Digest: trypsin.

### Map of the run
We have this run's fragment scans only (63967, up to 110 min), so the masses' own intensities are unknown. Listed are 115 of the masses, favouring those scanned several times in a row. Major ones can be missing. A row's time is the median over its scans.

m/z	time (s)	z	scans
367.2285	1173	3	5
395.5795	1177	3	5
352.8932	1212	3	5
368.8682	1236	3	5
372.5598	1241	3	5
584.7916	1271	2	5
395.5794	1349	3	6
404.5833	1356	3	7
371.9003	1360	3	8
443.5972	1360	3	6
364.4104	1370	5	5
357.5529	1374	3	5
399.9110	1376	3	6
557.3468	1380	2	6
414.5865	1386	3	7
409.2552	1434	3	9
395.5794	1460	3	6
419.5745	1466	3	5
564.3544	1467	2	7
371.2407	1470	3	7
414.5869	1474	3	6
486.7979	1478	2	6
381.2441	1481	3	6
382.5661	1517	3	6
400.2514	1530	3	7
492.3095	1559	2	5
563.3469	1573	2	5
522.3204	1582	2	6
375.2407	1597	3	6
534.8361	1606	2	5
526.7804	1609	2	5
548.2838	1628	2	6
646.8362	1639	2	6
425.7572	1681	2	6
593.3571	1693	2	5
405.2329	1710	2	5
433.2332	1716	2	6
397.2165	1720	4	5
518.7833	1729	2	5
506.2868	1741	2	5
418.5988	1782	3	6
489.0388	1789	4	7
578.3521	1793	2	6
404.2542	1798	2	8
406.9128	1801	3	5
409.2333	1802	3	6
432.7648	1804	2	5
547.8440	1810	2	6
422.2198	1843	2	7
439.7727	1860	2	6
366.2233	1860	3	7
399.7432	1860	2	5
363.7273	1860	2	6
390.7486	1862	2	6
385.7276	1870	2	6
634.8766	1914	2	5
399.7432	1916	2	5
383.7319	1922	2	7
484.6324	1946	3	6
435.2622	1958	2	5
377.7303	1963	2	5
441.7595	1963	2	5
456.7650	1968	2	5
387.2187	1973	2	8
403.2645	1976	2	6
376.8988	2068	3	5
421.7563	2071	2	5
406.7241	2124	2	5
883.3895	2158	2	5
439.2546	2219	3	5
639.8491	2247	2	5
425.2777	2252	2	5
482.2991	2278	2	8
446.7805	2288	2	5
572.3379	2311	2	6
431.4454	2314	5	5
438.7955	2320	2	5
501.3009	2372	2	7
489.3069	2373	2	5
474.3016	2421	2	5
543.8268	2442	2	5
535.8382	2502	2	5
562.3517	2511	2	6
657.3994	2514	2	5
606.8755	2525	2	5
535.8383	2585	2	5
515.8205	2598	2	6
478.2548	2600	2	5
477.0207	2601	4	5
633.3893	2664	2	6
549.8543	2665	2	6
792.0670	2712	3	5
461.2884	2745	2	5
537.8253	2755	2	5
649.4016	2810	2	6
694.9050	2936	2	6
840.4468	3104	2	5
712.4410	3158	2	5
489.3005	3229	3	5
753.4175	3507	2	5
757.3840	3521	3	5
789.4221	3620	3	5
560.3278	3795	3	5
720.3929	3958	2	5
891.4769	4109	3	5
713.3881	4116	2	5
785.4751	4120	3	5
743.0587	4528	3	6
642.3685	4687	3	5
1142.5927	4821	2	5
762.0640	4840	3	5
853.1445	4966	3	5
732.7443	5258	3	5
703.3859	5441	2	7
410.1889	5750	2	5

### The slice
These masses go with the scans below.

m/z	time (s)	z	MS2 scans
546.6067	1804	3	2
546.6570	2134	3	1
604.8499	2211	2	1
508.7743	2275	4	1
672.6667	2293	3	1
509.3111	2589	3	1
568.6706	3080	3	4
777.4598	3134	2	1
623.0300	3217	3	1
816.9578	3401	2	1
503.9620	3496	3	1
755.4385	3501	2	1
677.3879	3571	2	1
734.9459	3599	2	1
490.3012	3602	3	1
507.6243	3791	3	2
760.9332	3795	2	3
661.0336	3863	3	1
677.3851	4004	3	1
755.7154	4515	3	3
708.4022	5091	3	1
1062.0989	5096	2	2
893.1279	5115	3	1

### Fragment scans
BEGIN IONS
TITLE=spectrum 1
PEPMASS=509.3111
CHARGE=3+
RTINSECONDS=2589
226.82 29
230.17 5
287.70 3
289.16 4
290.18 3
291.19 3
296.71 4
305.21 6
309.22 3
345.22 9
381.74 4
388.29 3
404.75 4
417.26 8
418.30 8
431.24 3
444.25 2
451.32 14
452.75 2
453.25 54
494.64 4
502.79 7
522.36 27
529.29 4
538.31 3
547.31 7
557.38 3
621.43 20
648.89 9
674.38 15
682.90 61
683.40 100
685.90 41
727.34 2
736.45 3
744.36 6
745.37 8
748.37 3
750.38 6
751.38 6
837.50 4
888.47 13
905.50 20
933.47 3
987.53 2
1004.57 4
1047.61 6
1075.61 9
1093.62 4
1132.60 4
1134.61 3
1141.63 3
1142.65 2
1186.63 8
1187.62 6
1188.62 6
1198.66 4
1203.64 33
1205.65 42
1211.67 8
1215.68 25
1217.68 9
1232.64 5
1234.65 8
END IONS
Fragment ions:
453.25,b_5 2+
522.36,y_2
905.50,b_5
621.43,y_3
451.32,y_1
888.47,b_5-NH3
345.22,b_3 2+
1075.61,b_7
418.30,b_1
502.79,b_6 2+
1047.61,a_7
305.21,intact tag
837.50,y_5
1004.57,b_6
538.31,b_7 2+
557.38,b_2-NH3
287.70,b_2 2+
736.45,y_4
444.25,b_5-H2O 2+
Peptide matches:
- (tmtpro)-IRDTDVAK(tmtpro) (firm, 99%)

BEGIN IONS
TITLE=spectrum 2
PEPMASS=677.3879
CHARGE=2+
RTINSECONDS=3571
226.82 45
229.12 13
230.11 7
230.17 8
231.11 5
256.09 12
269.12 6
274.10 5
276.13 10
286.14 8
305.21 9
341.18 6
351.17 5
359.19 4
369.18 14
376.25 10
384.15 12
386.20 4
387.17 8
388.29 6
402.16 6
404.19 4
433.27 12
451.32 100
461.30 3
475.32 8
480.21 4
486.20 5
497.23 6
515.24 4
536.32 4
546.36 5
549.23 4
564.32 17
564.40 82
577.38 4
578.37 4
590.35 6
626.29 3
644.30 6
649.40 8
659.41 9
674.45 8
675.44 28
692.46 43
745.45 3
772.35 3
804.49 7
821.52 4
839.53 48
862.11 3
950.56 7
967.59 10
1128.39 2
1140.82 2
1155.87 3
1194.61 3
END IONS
Fragment ions:
451.32,y_1
564.40,y_2
839.53,y_4
692.46,y_3
675.44,y_3-NH3
369.18,b_4-H2O
229.12,b_2
256.09,internal-DGT-H2O
276.13,internal-QF
967.59,y_5
305.21,intact tag
674.45,y_3-H2O
286.14,b_3
950.56,y_5-NH3
230.11,internal-TQ
402.16,internal-DGTQ
644.30,b_6-H2O
497.23,b_5-H2O
274.10,internal-DGT
515.24,b_5
404.19,internal-QFQ
821.52,y_4-H2O
Peptide matches:
- LDGTQFQLK(tmtpro) (firm, 99%)

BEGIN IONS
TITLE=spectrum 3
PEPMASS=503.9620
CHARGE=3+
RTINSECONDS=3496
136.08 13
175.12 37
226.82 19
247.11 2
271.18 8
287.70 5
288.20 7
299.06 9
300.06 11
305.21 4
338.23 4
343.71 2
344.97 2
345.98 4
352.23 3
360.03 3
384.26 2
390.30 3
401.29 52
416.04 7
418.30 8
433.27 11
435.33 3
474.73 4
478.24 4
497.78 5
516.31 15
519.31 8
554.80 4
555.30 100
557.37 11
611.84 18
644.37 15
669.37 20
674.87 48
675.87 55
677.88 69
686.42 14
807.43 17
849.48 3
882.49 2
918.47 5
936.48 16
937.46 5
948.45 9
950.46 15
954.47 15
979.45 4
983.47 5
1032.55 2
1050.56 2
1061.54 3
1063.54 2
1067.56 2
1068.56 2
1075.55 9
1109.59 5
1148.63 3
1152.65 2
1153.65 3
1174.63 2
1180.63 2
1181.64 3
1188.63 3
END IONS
Fragment ions:
555.30,b_6 2+
401.29,y_3
175.12,y_1
611.84,b_7 2+
807.43,y_6
936.48,y_7
644.37,y_5
516.31,y_4
686.42,b_3-NH3
136.08,imm. Y
557.37,b_2-NH3
1075.55,y_8-NH3
271.18,y_2-NH3
418.30,b_1
288.20,y_2
918.47,y_7-H2O
1109.59,b_6
497.78,b_5 2+
287.70,b_2 2+
305.21,intact tag
849.48,b_4-NH3
390.30,a_1
352.23,b_3 2+
384.26,y_3-NH3
343.71,b_3-NH3 2+
Peptide matches:
- (tmtpro)-LREYQDIIR (firm, 99%)

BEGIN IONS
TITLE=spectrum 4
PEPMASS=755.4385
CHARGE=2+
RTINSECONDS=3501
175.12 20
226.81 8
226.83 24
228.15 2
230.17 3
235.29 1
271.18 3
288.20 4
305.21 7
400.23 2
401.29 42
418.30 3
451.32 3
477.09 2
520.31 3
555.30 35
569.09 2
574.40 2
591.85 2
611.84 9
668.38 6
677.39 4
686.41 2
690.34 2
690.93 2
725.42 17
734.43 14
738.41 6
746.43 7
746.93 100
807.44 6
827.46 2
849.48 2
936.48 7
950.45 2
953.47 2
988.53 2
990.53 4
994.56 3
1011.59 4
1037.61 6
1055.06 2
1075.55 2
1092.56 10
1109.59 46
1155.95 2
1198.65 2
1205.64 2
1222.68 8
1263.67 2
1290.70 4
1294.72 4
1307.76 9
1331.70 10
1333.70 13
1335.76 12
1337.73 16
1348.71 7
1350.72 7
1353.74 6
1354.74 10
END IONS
The same neutral mass as scan 3, at another charge and at about the same time. The peaks in common include that scan's b_6, b_6 2+, b_7 2+, y_1, y_2, y_3, y_6 and y_7.
Fragment ions:
746.93,precursor-NH3 2+
1109.59,b_6
401.29,y_3
555.30,b_6 2+
175.12,y_1
1335.76,b_8
611.84,b_7 2+
1307.76,a_8
1222.68,b_7
746.43,precursor-H2O 2+
936.48,y_7
305.21,intact tag
668.38,b_8 2+
807.44,y_6
288.20,y_2
271.18,y_2-NH3
418.30,b_1
994.56,b_5
1205.64,b_7-NH3
686.41,b_3-NH3
574.40,b_2
849.48,b_4-NH3
1075.55,y_8-NH3
Peptide matches:
- (tmtpro)-LREYQDIIR (firm, 99%)

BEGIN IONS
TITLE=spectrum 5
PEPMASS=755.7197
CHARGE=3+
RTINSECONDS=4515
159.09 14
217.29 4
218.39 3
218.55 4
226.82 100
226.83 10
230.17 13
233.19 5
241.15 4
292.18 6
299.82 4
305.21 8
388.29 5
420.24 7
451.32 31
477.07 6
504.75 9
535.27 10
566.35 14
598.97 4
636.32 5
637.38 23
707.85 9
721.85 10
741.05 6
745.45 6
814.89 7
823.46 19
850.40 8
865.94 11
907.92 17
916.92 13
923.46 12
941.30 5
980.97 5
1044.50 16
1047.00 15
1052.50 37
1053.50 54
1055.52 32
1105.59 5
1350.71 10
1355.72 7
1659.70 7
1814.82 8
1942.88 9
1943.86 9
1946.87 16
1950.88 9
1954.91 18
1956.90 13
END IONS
Fragment ions:
451.32,y_1
637.38,y_3
823.46,y_4
907.92,b_12 2+
159.09,imm. W
566.35,y_2
923.46,y_12 2+
865.94,y_11 2+
535.27,b_2
721.85,b_9 2+
504.75,b_6 2+
1814.82,b_12
850.40,b_11 2+
305.21,intact tag
814.89,b_10 2+
420.24,b_1
636.32,b_3
Peptide matches:
- (tmtpro)-DDTTRDTFWWADK(tmtpro) (firm, 99%)

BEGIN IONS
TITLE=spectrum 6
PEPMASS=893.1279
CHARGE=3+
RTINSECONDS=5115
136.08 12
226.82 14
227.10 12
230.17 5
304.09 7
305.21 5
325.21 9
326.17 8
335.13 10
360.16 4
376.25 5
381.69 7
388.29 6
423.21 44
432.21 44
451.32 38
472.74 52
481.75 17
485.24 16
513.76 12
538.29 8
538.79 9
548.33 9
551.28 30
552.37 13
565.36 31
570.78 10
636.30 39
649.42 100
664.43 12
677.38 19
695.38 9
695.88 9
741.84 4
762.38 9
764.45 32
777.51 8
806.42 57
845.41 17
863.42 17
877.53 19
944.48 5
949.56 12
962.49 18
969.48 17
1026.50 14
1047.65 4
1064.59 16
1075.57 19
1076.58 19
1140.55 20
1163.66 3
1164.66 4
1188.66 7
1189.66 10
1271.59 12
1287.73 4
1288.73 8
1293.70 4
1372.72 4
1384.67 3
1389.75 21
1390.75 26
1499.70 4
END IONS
Fragment ions:
649.42,y_3
806.42,b_5
451.32,y_1
764.45,y_4
1390.75,y_10-NH3 13C
1389.75,y_10-NH3
1140.55,b_8
877.53,y_5
677.38,b_4
969.48,b_6
1026.50,b_7
552.37,y_2
1271.59,b_9
136.08,imm. Y
335.13,internal-YGN
325.21,y_3 2+
695.88,y_10-NH3 2+ 13C
548.33,b_3
695.38,y_10-NH3 2+
326.17,internal-LDP
304.09,internal-DMG
376.25,b_1
305.21,intact tag
1293.70,y_9
360.16,internal-MID
1499.70,b_11
1384.67,b_10
Peptide matches:
- (tmtpro)-AATEEYGNMIDMGILDPTK(tmtpro) (firm, 99%)

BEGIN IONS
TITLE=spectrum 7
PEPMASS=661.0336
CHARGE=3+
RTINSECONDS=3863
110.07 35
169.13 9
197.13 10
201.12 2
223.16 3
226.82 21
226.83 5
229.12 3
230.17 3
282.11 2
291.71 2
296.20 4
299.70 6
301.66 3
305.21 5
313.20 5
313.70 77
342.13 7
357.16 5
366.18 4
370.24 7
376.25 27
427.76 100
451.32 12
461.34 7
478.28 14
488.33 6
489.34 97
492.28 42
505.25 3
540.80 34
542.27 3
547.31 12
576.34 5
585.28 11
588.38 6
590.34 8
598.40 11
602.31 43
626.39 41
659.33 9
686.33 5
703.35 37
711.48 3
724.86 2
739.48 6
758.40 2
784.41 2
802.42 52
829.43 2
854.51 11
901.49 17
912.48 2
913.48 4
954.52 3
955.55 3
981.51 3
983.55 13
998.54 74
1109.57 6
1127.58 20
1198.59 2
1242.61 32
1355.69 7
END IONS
Fragment ions:
427.76,b_5 2+
489.34,b_2
313.70,b_3 2+
998.54,y_9
802.42,y_7
602.31,y_5
492.28,b_6 2+
626.39,b_3
703.35,y_6
110.07,imm. H
540.80,b_7 2+
1242.61,y_11
376.25,b_1
1127.58,y_10
901.49,y_8
983.55,b_6
854.51,b_5
585.28,y_5-NH3
598.40,a_3
197.13,internal-PV
169.13,internal-PV-CO
590.34,b_8 2+
370.24,b_4 2+
1355.69,y_12
342.13,internal-DEP
461.34,a_2
1109.57,y_10-H2O
739.48,b_4
357.16,internal-PMQ
305.21,intact tag
686.33,y_6-NH3
366.18,internal-HID
296.20,internal-PVV
301.66,y_5 2+
955.55,a_6
981.51,y_9-NH3
505.25,y_4
711.48,a_4
229.12,internal-ID
201.12,internal-VT
784.41,y_7-H2O
Peptide matches:
- (tmtpro)-AIHIDEPVVTPMQAR (firm, 99%)

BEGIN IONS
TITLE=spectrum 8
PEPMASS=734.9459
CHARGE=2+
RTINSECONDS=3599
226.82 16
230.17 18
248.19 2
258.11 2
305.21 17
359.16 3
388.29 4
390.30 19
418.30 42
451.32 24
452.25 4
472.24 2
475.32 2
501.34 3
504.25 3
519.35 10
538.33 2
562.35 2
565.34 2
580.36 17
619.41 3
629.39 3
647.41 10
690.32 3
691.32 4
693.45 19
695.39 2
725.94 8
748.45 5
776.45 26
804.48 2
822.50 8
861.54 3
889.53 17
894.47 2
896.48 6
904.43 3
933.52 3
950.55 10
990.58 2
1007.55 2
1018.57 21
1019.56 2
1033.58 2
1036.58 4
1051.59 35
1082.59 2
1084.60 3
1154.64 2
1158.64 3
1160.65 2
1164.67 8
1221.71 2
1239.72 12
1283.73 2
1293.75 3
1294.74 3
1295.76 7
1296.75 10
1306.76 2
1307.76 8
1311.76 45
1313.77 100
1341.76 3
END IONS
Fragment ions:
418.30,b_1
1051.59,y_6
776.45,b_4
451.32,y_1
1018.57,b_6
693.45,y_3
390.30,a_1
305.21,intact tag
889.53,b_5
580.36,y_2
647.41,b_3
519.35,b_2
950.55,y_5
725.94,precursor-H2O 2+
748.45,a_4
629.39,b_3-H2O
619.41,a_3
933.52,y_5-NH3
861.54,a_5
359.16,internal-TQE
501.34,b_2-H2O
1033.58,y_6-H2O
990.58,a_6
562.35,y_2-H2O
804.48,y_4-H2O
258.11,internal-QE
472.24,internal-TQEL
Peptide matches:
- (tmtpro)-ITQELEK(tmtpro) (firm, 99%)

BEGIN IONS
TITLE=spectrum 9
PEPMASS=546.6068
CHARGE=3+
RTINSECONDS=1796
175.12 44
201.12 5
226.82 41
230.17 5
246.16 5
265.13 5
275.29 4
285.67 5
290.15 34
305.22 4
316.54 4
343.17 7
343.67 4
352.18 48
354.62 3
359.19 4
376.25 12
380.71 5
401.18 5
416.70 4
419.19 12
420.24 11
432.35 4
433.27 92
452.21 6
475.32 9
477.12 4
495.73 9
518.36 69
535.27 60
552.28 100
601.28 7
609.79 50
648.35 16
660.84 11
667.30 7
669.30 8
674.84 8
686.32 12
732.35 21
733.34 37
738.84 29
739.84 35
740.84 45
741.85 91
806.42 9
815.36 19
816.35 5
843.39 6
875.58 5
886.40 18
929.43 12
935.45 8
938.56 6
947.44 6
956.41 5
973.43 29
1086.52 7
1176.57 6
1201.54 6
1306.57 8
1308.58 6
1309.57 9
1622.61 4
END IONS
Fragment ions:
552.28,y_9 2+
535.27,b_2
609.79,y_10 2+
352.18,y_5 2+
175.12,y_1
290.15,y_2
973.43,y_8-NH3
732.35,b_10 2+
815.36,y_6-NH3
886.40,y_7-NH3
648.35,b_3
686.32,y_5-NH3
419.19,y_3
420.24,b_1
806.42,b_5
495.73,y_8 2+
674.84,b_9 2+
343.17,y_5-H2O 2+
1086.52,y_9-NH3
601.28,y_10-NH3 2+
1201.54,y_10-NH3
452.21,y_7 2+
201.12,internal-LS
401.18,y_3-H2O
416.70,y_6 2+
343.67,y_5-NH3 2+
305.22,intact tag
Peptide matches:
- (tmtpro)-DDLSAEQREDR (firm, 99%)

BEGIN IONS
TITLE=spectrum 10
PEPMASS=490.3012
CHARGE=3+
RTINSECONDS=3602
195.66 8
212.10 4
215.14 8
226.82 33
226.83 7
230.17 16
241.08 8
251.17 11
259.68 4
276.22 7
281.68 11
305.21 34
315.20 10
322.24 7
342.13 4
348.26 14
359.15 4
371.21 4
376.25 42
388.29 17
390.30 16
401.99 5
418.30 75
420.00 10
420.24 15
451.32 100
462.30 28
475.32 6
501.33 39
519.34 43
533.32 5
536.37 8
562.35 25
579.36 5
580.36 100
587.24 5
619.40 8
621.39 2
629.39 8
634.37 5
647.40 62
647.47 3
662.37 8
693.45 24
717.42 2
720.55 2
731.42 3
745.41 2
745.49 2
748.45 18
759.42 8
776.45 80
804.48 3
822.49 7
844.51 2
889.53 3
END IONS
Same neutral mass as scan 8, at another charge and at about the same time. Shared peaks include scan 8's b_1, b_2, b_3, b_4, b_5, y_1, y_2 and y_3.
Fragment ions:
451.32,y_1
580.36,y_2
776.45,b_4
418.30,b_1
647.40,b_3
519.34,b_2
501.33,b_2-H2O
305.21,intact tag
562.35,y_2-H2O
693.45,y_3
748.45,a_4
390.30,a_1
281.68,y_2-H2O 2+
759.42,b_4-NH3
619.40,a_3
629.39,b_3-H2O
822.49,y_4
359.15,internal-TQE
889.53,b_5
804.48,y_4-H2O
Peptide matches:
- (tmtpro)-ITQELEK(tmtpro) (firm, 99%)

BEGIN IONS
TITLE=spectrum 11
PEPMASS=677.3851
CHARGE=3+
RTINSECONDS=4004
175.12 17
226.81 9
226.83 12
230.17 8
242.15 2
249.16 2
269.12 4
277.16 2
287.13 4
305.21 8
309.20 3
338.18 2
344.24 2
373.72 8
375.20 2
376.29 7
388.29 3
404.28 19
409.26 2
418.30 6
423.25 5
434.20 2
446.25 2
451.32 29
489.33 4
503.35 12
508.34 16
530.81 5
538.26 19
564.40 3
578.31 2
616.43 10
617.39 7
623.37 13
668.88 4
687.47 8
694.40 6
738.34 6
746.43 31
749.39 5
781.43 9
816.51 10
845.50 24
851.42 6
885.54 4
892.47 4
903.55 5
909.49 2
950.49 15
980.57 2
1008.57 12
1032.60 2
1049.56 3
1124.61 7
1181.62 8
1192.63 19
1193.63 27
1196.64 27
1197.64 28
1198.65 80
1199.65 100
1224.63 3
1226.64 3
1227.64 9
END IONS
Fragment ions:
746.43,b_4
451.32,y_1
845.50,b_5
508.34,y_2
623.37,y_3
1008.57,b_6
781.43,y_5
305.21,intact tag
617.39,b_3
418.30,b_1
694.40,y_4
489.33,b_2
269.12,internal-QSA-H2O
287.13,internal-QSA
892.47,y_6-NH3
980.57,a_6
909.49,y_6
446.25,y_6-H2O 2+
Peptide matches:
- (tmtpro)-LAQEVYIQSADGK(tmtpro) (firm, 99%)
Looks chimeric with: (tmtpro)-VVIAESFER, charge 2, m/z 677.39; its peaks: y_1 175.12, b_2 503.35, y_4 538.26, b_3 616.43, b_4 687.47, y_6 738.34, b_5 816.51, y_7 851.42, b_6 903.55, y_8 950.49

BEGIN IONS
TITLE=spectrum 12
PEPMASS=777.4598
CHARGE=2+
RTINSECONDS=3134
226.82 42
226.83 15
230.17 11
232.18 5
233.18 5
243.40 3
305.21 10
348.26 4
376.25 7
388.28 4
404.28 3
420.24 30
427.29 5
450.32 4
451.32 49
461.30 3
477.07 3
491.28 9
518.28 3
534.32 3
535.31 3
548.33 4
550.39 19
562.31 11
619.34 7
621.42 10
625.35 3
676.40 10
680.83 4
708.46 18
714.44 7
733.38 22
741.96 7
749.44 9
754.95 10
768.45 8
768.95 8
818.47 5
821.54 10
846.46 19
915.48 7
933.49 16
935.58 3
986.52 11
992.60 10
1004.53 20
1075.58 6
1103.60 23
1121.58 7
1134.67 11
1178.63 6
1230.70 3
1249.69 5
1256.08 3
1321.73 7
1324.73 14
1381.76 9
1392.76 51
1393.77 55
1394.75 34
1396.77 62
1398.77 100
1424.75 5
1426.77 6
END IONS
Fragment ions:
451.32,y_1
420.24,b_1
1103.60,b_9
733.38,b_5
1004.53,b_8
550.39,y_2
846.46,b_6
708.46,y_4
933.49,b_7
562.31,b_3
986.52,b_8-H2O
1134.67,y_9
992.60,y_7
821.54,y_5
621.42,y_3
305.21,intact tag
491.28,b_2
768.95,precursor-NH3 2+
768.45,precursor-H2O 2+
915.48,b_7-H2O
619.34,b_4
818.47,a_6
534.32,a_3
935.58,y_6
Peptide matches:
- (tmtpro)-DAAGNLSAVK(tmtpro) (firm, 99%)

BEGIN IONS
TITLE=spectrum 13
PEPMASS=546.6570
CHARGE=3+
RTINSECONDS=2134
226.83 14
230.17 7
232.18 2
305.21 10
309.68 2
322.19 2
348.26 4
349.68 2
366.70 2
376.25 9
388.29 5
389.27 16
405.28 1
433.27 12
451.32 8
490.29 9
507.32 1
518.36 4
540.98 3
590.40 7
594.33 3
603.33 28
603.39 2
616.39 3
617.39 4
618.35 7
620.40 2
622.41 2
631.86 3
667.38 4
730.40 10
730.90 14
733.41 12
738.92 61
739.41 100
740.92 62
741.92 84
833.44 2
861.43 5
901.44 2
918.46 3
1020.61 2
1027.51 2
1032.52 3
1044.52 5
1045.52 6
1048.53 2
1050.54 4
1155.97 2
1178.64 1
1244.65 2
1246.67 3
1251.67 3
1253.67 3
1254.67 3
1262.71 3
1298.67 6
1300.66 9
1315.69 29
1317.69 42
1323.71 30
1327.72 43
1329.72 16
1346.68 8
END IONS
Fragment ions:
389.27,y_4 2+
305.21,intact tag
376.25,b_1
490.29,b_2
451.32,y_1
618.35,b_3
590.40,y_2-NH3
861.43,b_5
348.26,a_1
631.86,y_8 2+
1262.71,y_8
540.98,precursor-NH3 3+
594.33,b_8 2+
918.46,b_6
833.44,a_5
1020.61,y_6
901.44,b_6-NH3
Peptide matches:
- (tmtpro)-ANQNEGLRK(tmtpro) (good, 90%)

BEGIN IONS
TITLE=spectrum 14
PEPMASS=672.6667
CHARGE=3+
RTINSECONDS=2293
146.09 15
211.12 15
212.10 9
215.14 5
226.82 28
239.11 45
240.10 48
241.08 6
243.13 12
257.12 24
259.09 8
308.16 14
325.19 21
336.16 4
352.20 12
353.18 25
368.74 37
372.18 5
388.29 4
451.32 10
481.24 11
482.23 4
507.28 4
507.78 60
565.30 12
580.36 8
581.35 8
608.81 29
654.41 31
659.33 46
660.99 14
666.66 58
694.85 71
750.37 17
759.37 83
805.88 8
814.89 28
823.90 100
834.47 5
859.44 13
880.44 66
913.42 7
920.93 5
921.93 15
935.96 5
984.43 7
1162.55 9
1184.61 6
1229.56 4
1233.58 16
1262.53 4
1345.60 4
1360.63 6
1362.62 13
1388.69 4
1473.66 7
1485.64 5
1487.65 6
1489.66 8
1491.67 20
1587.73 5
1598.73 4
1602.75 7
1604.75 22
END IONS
Fragment ions:
823.90,y_11 2+
759.37,y_10 2+
694.85,y_9 2+
880.44,y_12 2+
507.78,y_5 2+
666.66,precursor-H2O 3+
240.10,b_2-NH3
659.33,y_8 2+
239.11,b_2-H2O
368.74,y_3 2+
608.81,y_7 2+
814.89,y_11-H2O 2+
353.18,b_3-NH3
257.12,b_2
750.37,y_10-H2O 2+
352.20,b_3-H2O
243.13,internal-IE
565.30,y_6 2+
481.24,b_4-H2O
451.32,y_1
580.36,y_2
259.09,internal-EE
984.43,b_9-H2O
241.08,internal-EE-H2O
215.14,internal-IE-CO
372.18,internal-IEE
935.96,y_13-NH3 2+
834.47,y_4-NH3
1388.69,y_9
482.23,b_4-NH3
Peptide matches:
- QQIEEATSDYDREK(tmtpro) (firm, 99%)

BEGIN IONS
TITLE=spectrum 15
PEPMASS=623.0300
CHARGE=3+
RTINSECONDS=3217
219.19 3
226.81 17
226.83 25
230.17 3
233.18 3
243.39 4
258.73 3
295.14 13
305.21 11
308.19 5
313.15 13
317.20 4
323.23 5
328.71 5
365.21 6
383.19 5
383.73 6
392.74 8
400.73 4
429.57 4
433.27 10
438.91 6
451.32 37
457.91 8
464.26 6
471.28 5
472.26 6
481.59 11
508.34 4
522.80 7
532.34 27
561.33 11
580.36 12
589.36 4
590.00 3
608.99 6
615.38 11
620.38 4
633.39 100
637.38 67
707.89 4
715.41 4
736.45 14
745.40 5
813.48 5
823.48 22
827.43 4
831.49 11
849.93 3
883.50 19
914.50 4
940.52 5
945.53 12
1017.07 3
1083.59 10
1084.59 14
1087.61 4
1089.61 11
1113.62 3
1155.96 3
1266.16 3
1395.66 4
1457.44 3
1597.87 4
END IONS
Fragment ions:
633.39,b_4
637.38,y_3
451.32,y_1
532.34,b_3
823.48,y_5
736.45,y_4
295.14,internal-PTN-H2O
313.15,internal-PTN
580.36,y_2
945.53,b_7
305.21,intact tag
615.38,b_4-H2O
831.49,b_6
433.27,b_2
813.48,b_6-H2O
1113.62,b_9-H2O
Peptide matches:
- (tmtpro)-GAVTPTNVSVGEK(tmtpro) (firm, 99%)

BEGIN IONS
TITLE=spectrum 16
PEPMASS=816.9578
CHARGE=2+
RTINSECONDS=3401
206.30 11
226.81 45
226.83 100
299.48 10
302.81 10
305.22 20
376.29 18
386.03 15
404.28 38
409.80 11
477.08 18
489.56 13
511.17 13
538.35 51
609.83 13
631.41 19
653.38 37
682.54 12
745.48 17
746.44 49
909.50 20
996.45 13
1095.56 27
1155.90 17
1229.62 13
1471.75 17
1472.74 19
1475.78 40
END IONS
Fragment ions:
538.35,y_2
746.44,b_4
404.28,b_1
653.38,y_3
1095.56,b_7
305.22,intact tag
909.50,b_5
631.41,b_3
376.29,a_1
1229.62,y_8
Peptide matches:
- (tmtpro)-VNIDYAN(deam)SK(tmtpro) (firm, 99%)

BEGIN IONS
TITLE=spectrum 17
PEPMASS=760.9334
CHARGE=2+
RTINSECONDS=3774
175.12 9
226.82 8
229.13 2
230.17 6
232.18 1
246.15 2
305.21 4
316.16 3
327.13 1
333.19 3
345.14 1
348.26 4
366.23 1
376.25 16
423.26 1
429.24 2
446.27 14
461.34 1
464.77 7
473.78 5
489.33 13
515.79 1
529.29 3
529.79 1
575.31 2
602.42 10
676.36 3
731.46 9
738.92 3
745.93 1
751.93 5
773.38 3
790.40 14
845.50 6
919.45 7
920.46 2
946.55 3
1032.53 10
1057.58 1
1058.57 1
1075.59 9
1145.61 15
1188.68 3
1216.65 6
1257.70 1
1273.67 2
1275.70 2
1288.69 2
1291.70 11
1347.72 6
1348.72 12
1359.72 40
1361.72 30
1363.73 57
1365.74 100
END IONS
Fragment ions:
376.25,b_1
1145.61,y_10
446.27,y_4
790.40,y_7
489.33,b_2
1032.53,y_9
602.42,b_3
731.46,b_4
1075.59,b_7
175.12,y_1
919.45,y_8
845.50,b_5
751.93,precursor-H2O 2+
305.21,intact tag
348.26,a_1
676.36,y_6
1188.68,b_8
773.38,y_7-NH3
333.19,y_3
316.16,y_3-NH3
946.55,b_6
575.31,y_5
229.13,y_2-NH3
1275.70,b_9
246.15,y_2
429.24,y_4-NH3
1257.70,b_9-H2O
461.34,a_2
1057.58,b_7-H2O
327.13,internal-ENT-H2O
345.14,internal-ENT
1058.57,b_7-NH3
Peptide matches:
- (tmtpro)-ALLENTELSAR (firm, 99%)

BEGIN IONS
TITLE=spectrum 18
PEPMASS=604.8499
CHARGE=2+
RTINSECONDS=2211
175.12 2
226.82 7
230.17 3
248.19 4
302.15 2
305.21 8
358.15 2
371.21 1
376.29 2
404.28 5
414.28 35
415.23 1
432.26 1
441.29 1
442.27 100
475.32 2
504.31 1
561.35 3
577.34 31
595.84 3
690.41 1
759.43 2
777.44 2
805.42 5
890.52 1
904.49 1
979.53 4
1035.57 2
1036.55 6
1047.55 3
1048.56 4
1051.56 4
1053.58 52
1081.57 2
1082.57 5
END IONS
Fragment ions:
305.21,intact tag
805.42,y_8
404.28,b_1
595.84,precursor-H2O 2+
777.44,b_5
175.12,y_1
759.43,b_5-H2O
302.15,y_3-NH3
376.29,a_1
475.32,b_2
690.41,b_4
432.26,y_4
890.52,b_6
415.23,y_4-NH3
Peptide matches:
- (tmtpro)-VAQSSLGSR (good, 90%)

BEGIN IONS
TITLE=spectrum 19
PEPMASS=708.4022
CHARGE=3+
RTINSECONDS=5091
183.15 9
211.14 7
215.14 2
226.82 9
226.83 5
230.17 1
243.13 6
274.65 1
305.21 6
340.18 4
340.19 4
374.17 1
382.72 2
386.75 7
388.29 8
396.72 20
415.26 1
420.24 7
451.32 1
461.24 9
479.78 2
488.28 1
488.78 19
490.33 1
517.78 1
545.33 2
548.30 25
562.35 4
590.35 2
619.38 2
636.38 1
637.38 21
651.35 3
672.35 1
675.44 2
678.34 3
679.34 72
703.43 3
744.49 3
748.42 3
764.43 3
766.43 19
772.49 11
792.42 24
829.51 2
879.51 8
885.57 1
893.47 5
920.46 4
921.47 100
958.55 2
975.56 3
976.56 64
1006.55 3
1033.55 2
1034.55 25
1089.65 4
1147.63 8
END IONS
Fragment ions:
921.47,b_5
679.34,b_3
976.56,y_6
1034.55,b_6
548.30,b_2
792.42,b_4
637.38,y_3
766.43,y_4
488.78,y_6 2+
772.49,internal-PLEK(tmtpro)
183.15,internal-LP-CO
879.51,y_5
1147.63,b_7
211.14,internal-LP
420.24,b_1
243.13,internal-IE
305.21,intact tag
893.47,a_5
562.35,internal-EK(tmtpro)
340.19,internal-PLE
1089.65,y_7
651.35,a_3
764.43,a_4
748.42,y_4-H2O
1006.55,a_6
829.51,internal-PLEK(tmtpro)G
958.55,y_6-H2O
675.44,internal-LEK(tmtpro)
619.38,y_3-H2O
215.14,internal-IE-CO
545.33,y_7 2+
479.78,y_6-H2O 2+
490.33,internal-K(tmtpro)G
374.17,internal-MIE
Peptide matches:
- (tmtpro)-DQMIEILPLEK(tmtpro)GE (firm, 99%)

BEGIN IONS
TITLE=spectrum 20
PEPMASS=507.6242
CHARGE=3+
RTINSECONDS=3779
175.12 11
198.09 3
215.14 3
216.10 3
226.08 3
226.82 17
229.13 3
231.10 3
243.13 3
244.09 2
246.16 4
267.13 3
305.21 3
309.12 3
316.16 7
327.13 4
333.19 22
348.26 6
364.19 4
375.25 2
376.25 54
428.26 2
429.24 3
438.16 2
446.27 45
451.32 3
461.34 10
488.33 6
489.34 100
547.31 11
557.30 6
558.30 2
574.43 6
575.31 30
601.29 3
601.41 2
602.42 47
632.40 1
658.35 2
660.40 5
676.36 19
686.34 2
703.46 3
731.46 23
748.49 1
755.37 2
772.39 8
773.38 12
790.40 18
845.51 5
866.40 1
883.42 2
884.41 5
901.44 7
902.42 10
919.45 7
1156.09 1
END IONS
Same neutral mass as scan 17, in a different charge state and at about the same time. Shared peaks include scan 17's y_1, y_2, y_3, y_4, y_5, y_6, y_7 and y_8.
Fragment ions:
489.34,b_2
376.25,b_1
602.42,b_3
446.27,y_4
575.31,y_5
731.46,b_4
333.19,y_3
676.36,y_6
790.40,y_7
773.38,y_7-NH3
175.12,y_1
902.42,y_8-NH3
461.34,a_2
772.39,y_7-H2O
919.45,y_8
901.44,y_8-H2O
316.16,y_3-NH3
348.26,a_1
557.30,y_5-H2O
574.43,a_3
845.51,b_5
246.16,y_2
226.08,internal-EN-H2O
229.13,y_2-NH3
216.10,internal-NT
231.10,internal-TE
215.14,internal-LE-CO
429.24,y_4-NH3
703.46,a_4
198.09,internal-NT-H2O
243.13,internal-LE
305.21,intact tag
244.09,internal-EN
428.26,y_4-H2O
658.35,y_6-H2O
Peptide matches:
- (tmtpro)-ALLENTELSAR (firm, 99%)

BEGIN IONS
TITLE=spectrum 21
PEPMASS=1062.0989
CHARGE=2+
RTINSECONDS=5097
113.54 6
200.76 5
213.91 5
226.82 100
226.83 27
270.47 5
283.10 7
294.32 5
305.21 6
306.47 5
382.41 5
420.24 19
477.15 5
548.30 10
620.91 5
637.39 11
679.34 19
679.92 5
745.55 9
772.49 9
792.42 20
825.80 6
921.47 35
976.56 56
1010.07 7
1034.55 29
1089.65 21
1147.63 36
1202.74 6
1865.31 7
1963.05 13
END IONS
Same neutral mass as scan 19, at another charge and at about the same time. Shared peaks include scan 19's b_3, b_4, b_5, b_6, b_7, y_3, y_6 and y_7.
Fragment ions:
976.56,y_6
1147.63,b_7
921.47,b_5
1034.55,b_6
1089.65,y_7
792.42,b_4
679.34,b_3
420.24,b_1
637.39,y_3
548.30,b_2
772.49,internal-PLEK(tmtpro)
1202.74,y_8
305.21,intact tag
Peptide matches:
- (tmtpro)-DQMIEILPLEK(tmtpro)GE (firm, 99%)

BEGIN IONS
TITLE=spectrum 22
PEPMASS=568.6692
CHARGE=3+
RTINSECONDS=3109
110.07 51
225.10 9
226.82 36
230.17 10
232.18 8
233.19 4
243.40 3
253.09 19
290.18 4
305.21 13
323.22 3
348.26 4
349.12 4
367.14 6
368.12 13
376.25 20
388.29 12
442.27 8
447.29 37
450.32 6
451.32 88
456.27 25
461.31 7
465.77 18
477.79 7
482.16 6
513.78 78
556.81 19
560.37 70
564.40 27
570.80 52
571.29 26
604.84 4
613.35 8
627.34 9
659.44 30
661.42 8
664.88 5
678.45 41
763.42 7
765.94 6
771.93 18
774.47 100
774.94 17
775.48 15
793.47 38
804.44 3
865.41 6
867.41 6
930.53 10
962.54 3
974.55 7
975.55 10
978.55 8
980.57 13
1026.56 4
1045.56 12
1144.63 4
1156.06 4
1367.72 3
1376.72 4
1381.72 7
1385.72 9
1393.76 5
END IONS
Fragment ions:
774.47,b_5
451.32,y_1
513.78,b_7 2+
560.37,b_3
570.80,b_8 2+
110.07,imm. H
678.45,y_3
793.47,y_4
447.29,b_2
659.44,b_4
564.40,y_2
456.27,b_6 2+
376.25,b_1
253.09,internal-DH
465.77,y_5 2+
305.21,intact tag
368.12,internal-DHD
1045.56,y_6
930.53,y_5
627.34,b_9 2+
225.10,internal-DH-CO
661.42,y_3-NH3
367.14,internal-HDN
482.16,internal-DHDN
664.88,y_9 2+
348.26,a_1
1026.56,b_7
1144.63,y_7
Peptide matches:
- (tmtpro)-AALVDHDNIK(tmtpro) (firm, 99%)

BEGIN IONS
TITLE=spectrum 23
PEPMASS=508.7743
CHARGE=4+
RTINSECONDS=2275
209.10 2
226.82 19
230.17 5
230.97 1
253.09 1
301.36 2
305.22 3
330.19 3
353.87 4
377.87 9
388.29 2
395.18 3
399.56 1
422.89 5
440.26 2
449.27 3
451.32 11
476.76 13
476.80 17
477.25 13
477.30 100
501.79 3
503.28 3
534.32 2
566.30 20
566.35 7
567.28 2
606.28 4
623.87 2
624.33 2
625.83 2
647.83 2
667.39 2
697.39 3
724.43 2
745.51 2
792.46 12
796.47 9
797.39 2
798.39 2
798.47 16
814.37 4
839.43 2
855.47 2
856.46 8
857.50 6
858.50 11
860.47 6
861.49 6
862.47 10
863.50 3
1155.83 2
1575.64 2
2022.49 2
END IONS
Fragment ions:
566.30,b_7 2+
451.32,y_1
862.47,b_5-NH3
377.87,b_7 3+
566.35,y_2
861.49,b_5-H2O
305.22,intact tag
667.39,y_3
440.26,b_5 2+
647.83,b_8 2+
Peptide matches:
- (tmtpro)-RYPGTHDYATDK(tmtpro) (good, 90%)

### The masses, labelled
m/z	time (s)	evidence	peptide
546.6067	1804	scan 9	(tmtpro)-DDLSAEQREDR
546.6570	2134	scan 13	(tmtpro)-ANQNEGLRK(tmtpro)
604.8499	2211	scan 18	(tmtpro)-VAQSSLGSR
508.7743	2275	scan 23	(tmtpro)-RYPGTHDYATDK(tmtpro)
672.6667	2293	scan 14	QQIEEATSDYDREK(tmtpro)
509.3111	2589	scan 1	(tmtpro)-IRDTDVAK(tmtpro)
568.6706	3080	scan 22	(tmtpro)-AALVDHDNIK(tmtpro)
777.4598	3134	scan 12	(tmtpro)-DAAGNLSAVK(tmtpro)
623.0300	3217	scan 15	(tmtpro)-GAVTPTNVSVGEK(tmtpro)
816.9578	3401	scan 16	(tmtpro)-VNIDYAN(deam)SK(tmtpro)
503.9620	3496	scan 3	(tmtpro)-LREYQDIIR
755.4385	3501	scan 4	(tmtpro)-LREYQDIIR
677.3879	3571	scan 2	LDGTQFQLK(tmtpro)
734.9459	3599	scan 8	(tmtpro)-ITQELEK(tmtpro)
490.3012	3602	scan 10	(tmtpro)-ITQELEK(tmtpro)
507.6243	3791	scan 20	(tmtpro)-ALLENTELSAR
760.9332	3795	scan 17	(tmtpro)-ALLENTELSAR
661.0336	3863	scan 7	(tmtpro)-AIHIDEPVVTPMQAR
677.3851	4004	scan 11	(tmtpro)-LAQEVYIQSADGK(tmtpro)
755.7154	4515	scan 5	(tmtpro)-DDTTRDTFWWADK(tmtpro)
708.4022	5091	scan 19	(tmtpro)-DQMIEILPLEK(tmtpro)GE
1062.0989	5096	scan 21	(tmtpro)-DQMIEILPLEK(tmtpro)GE
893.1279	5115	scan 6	(tmtpro)-AATEEYGNMIDMGILDPTK(tmtpro)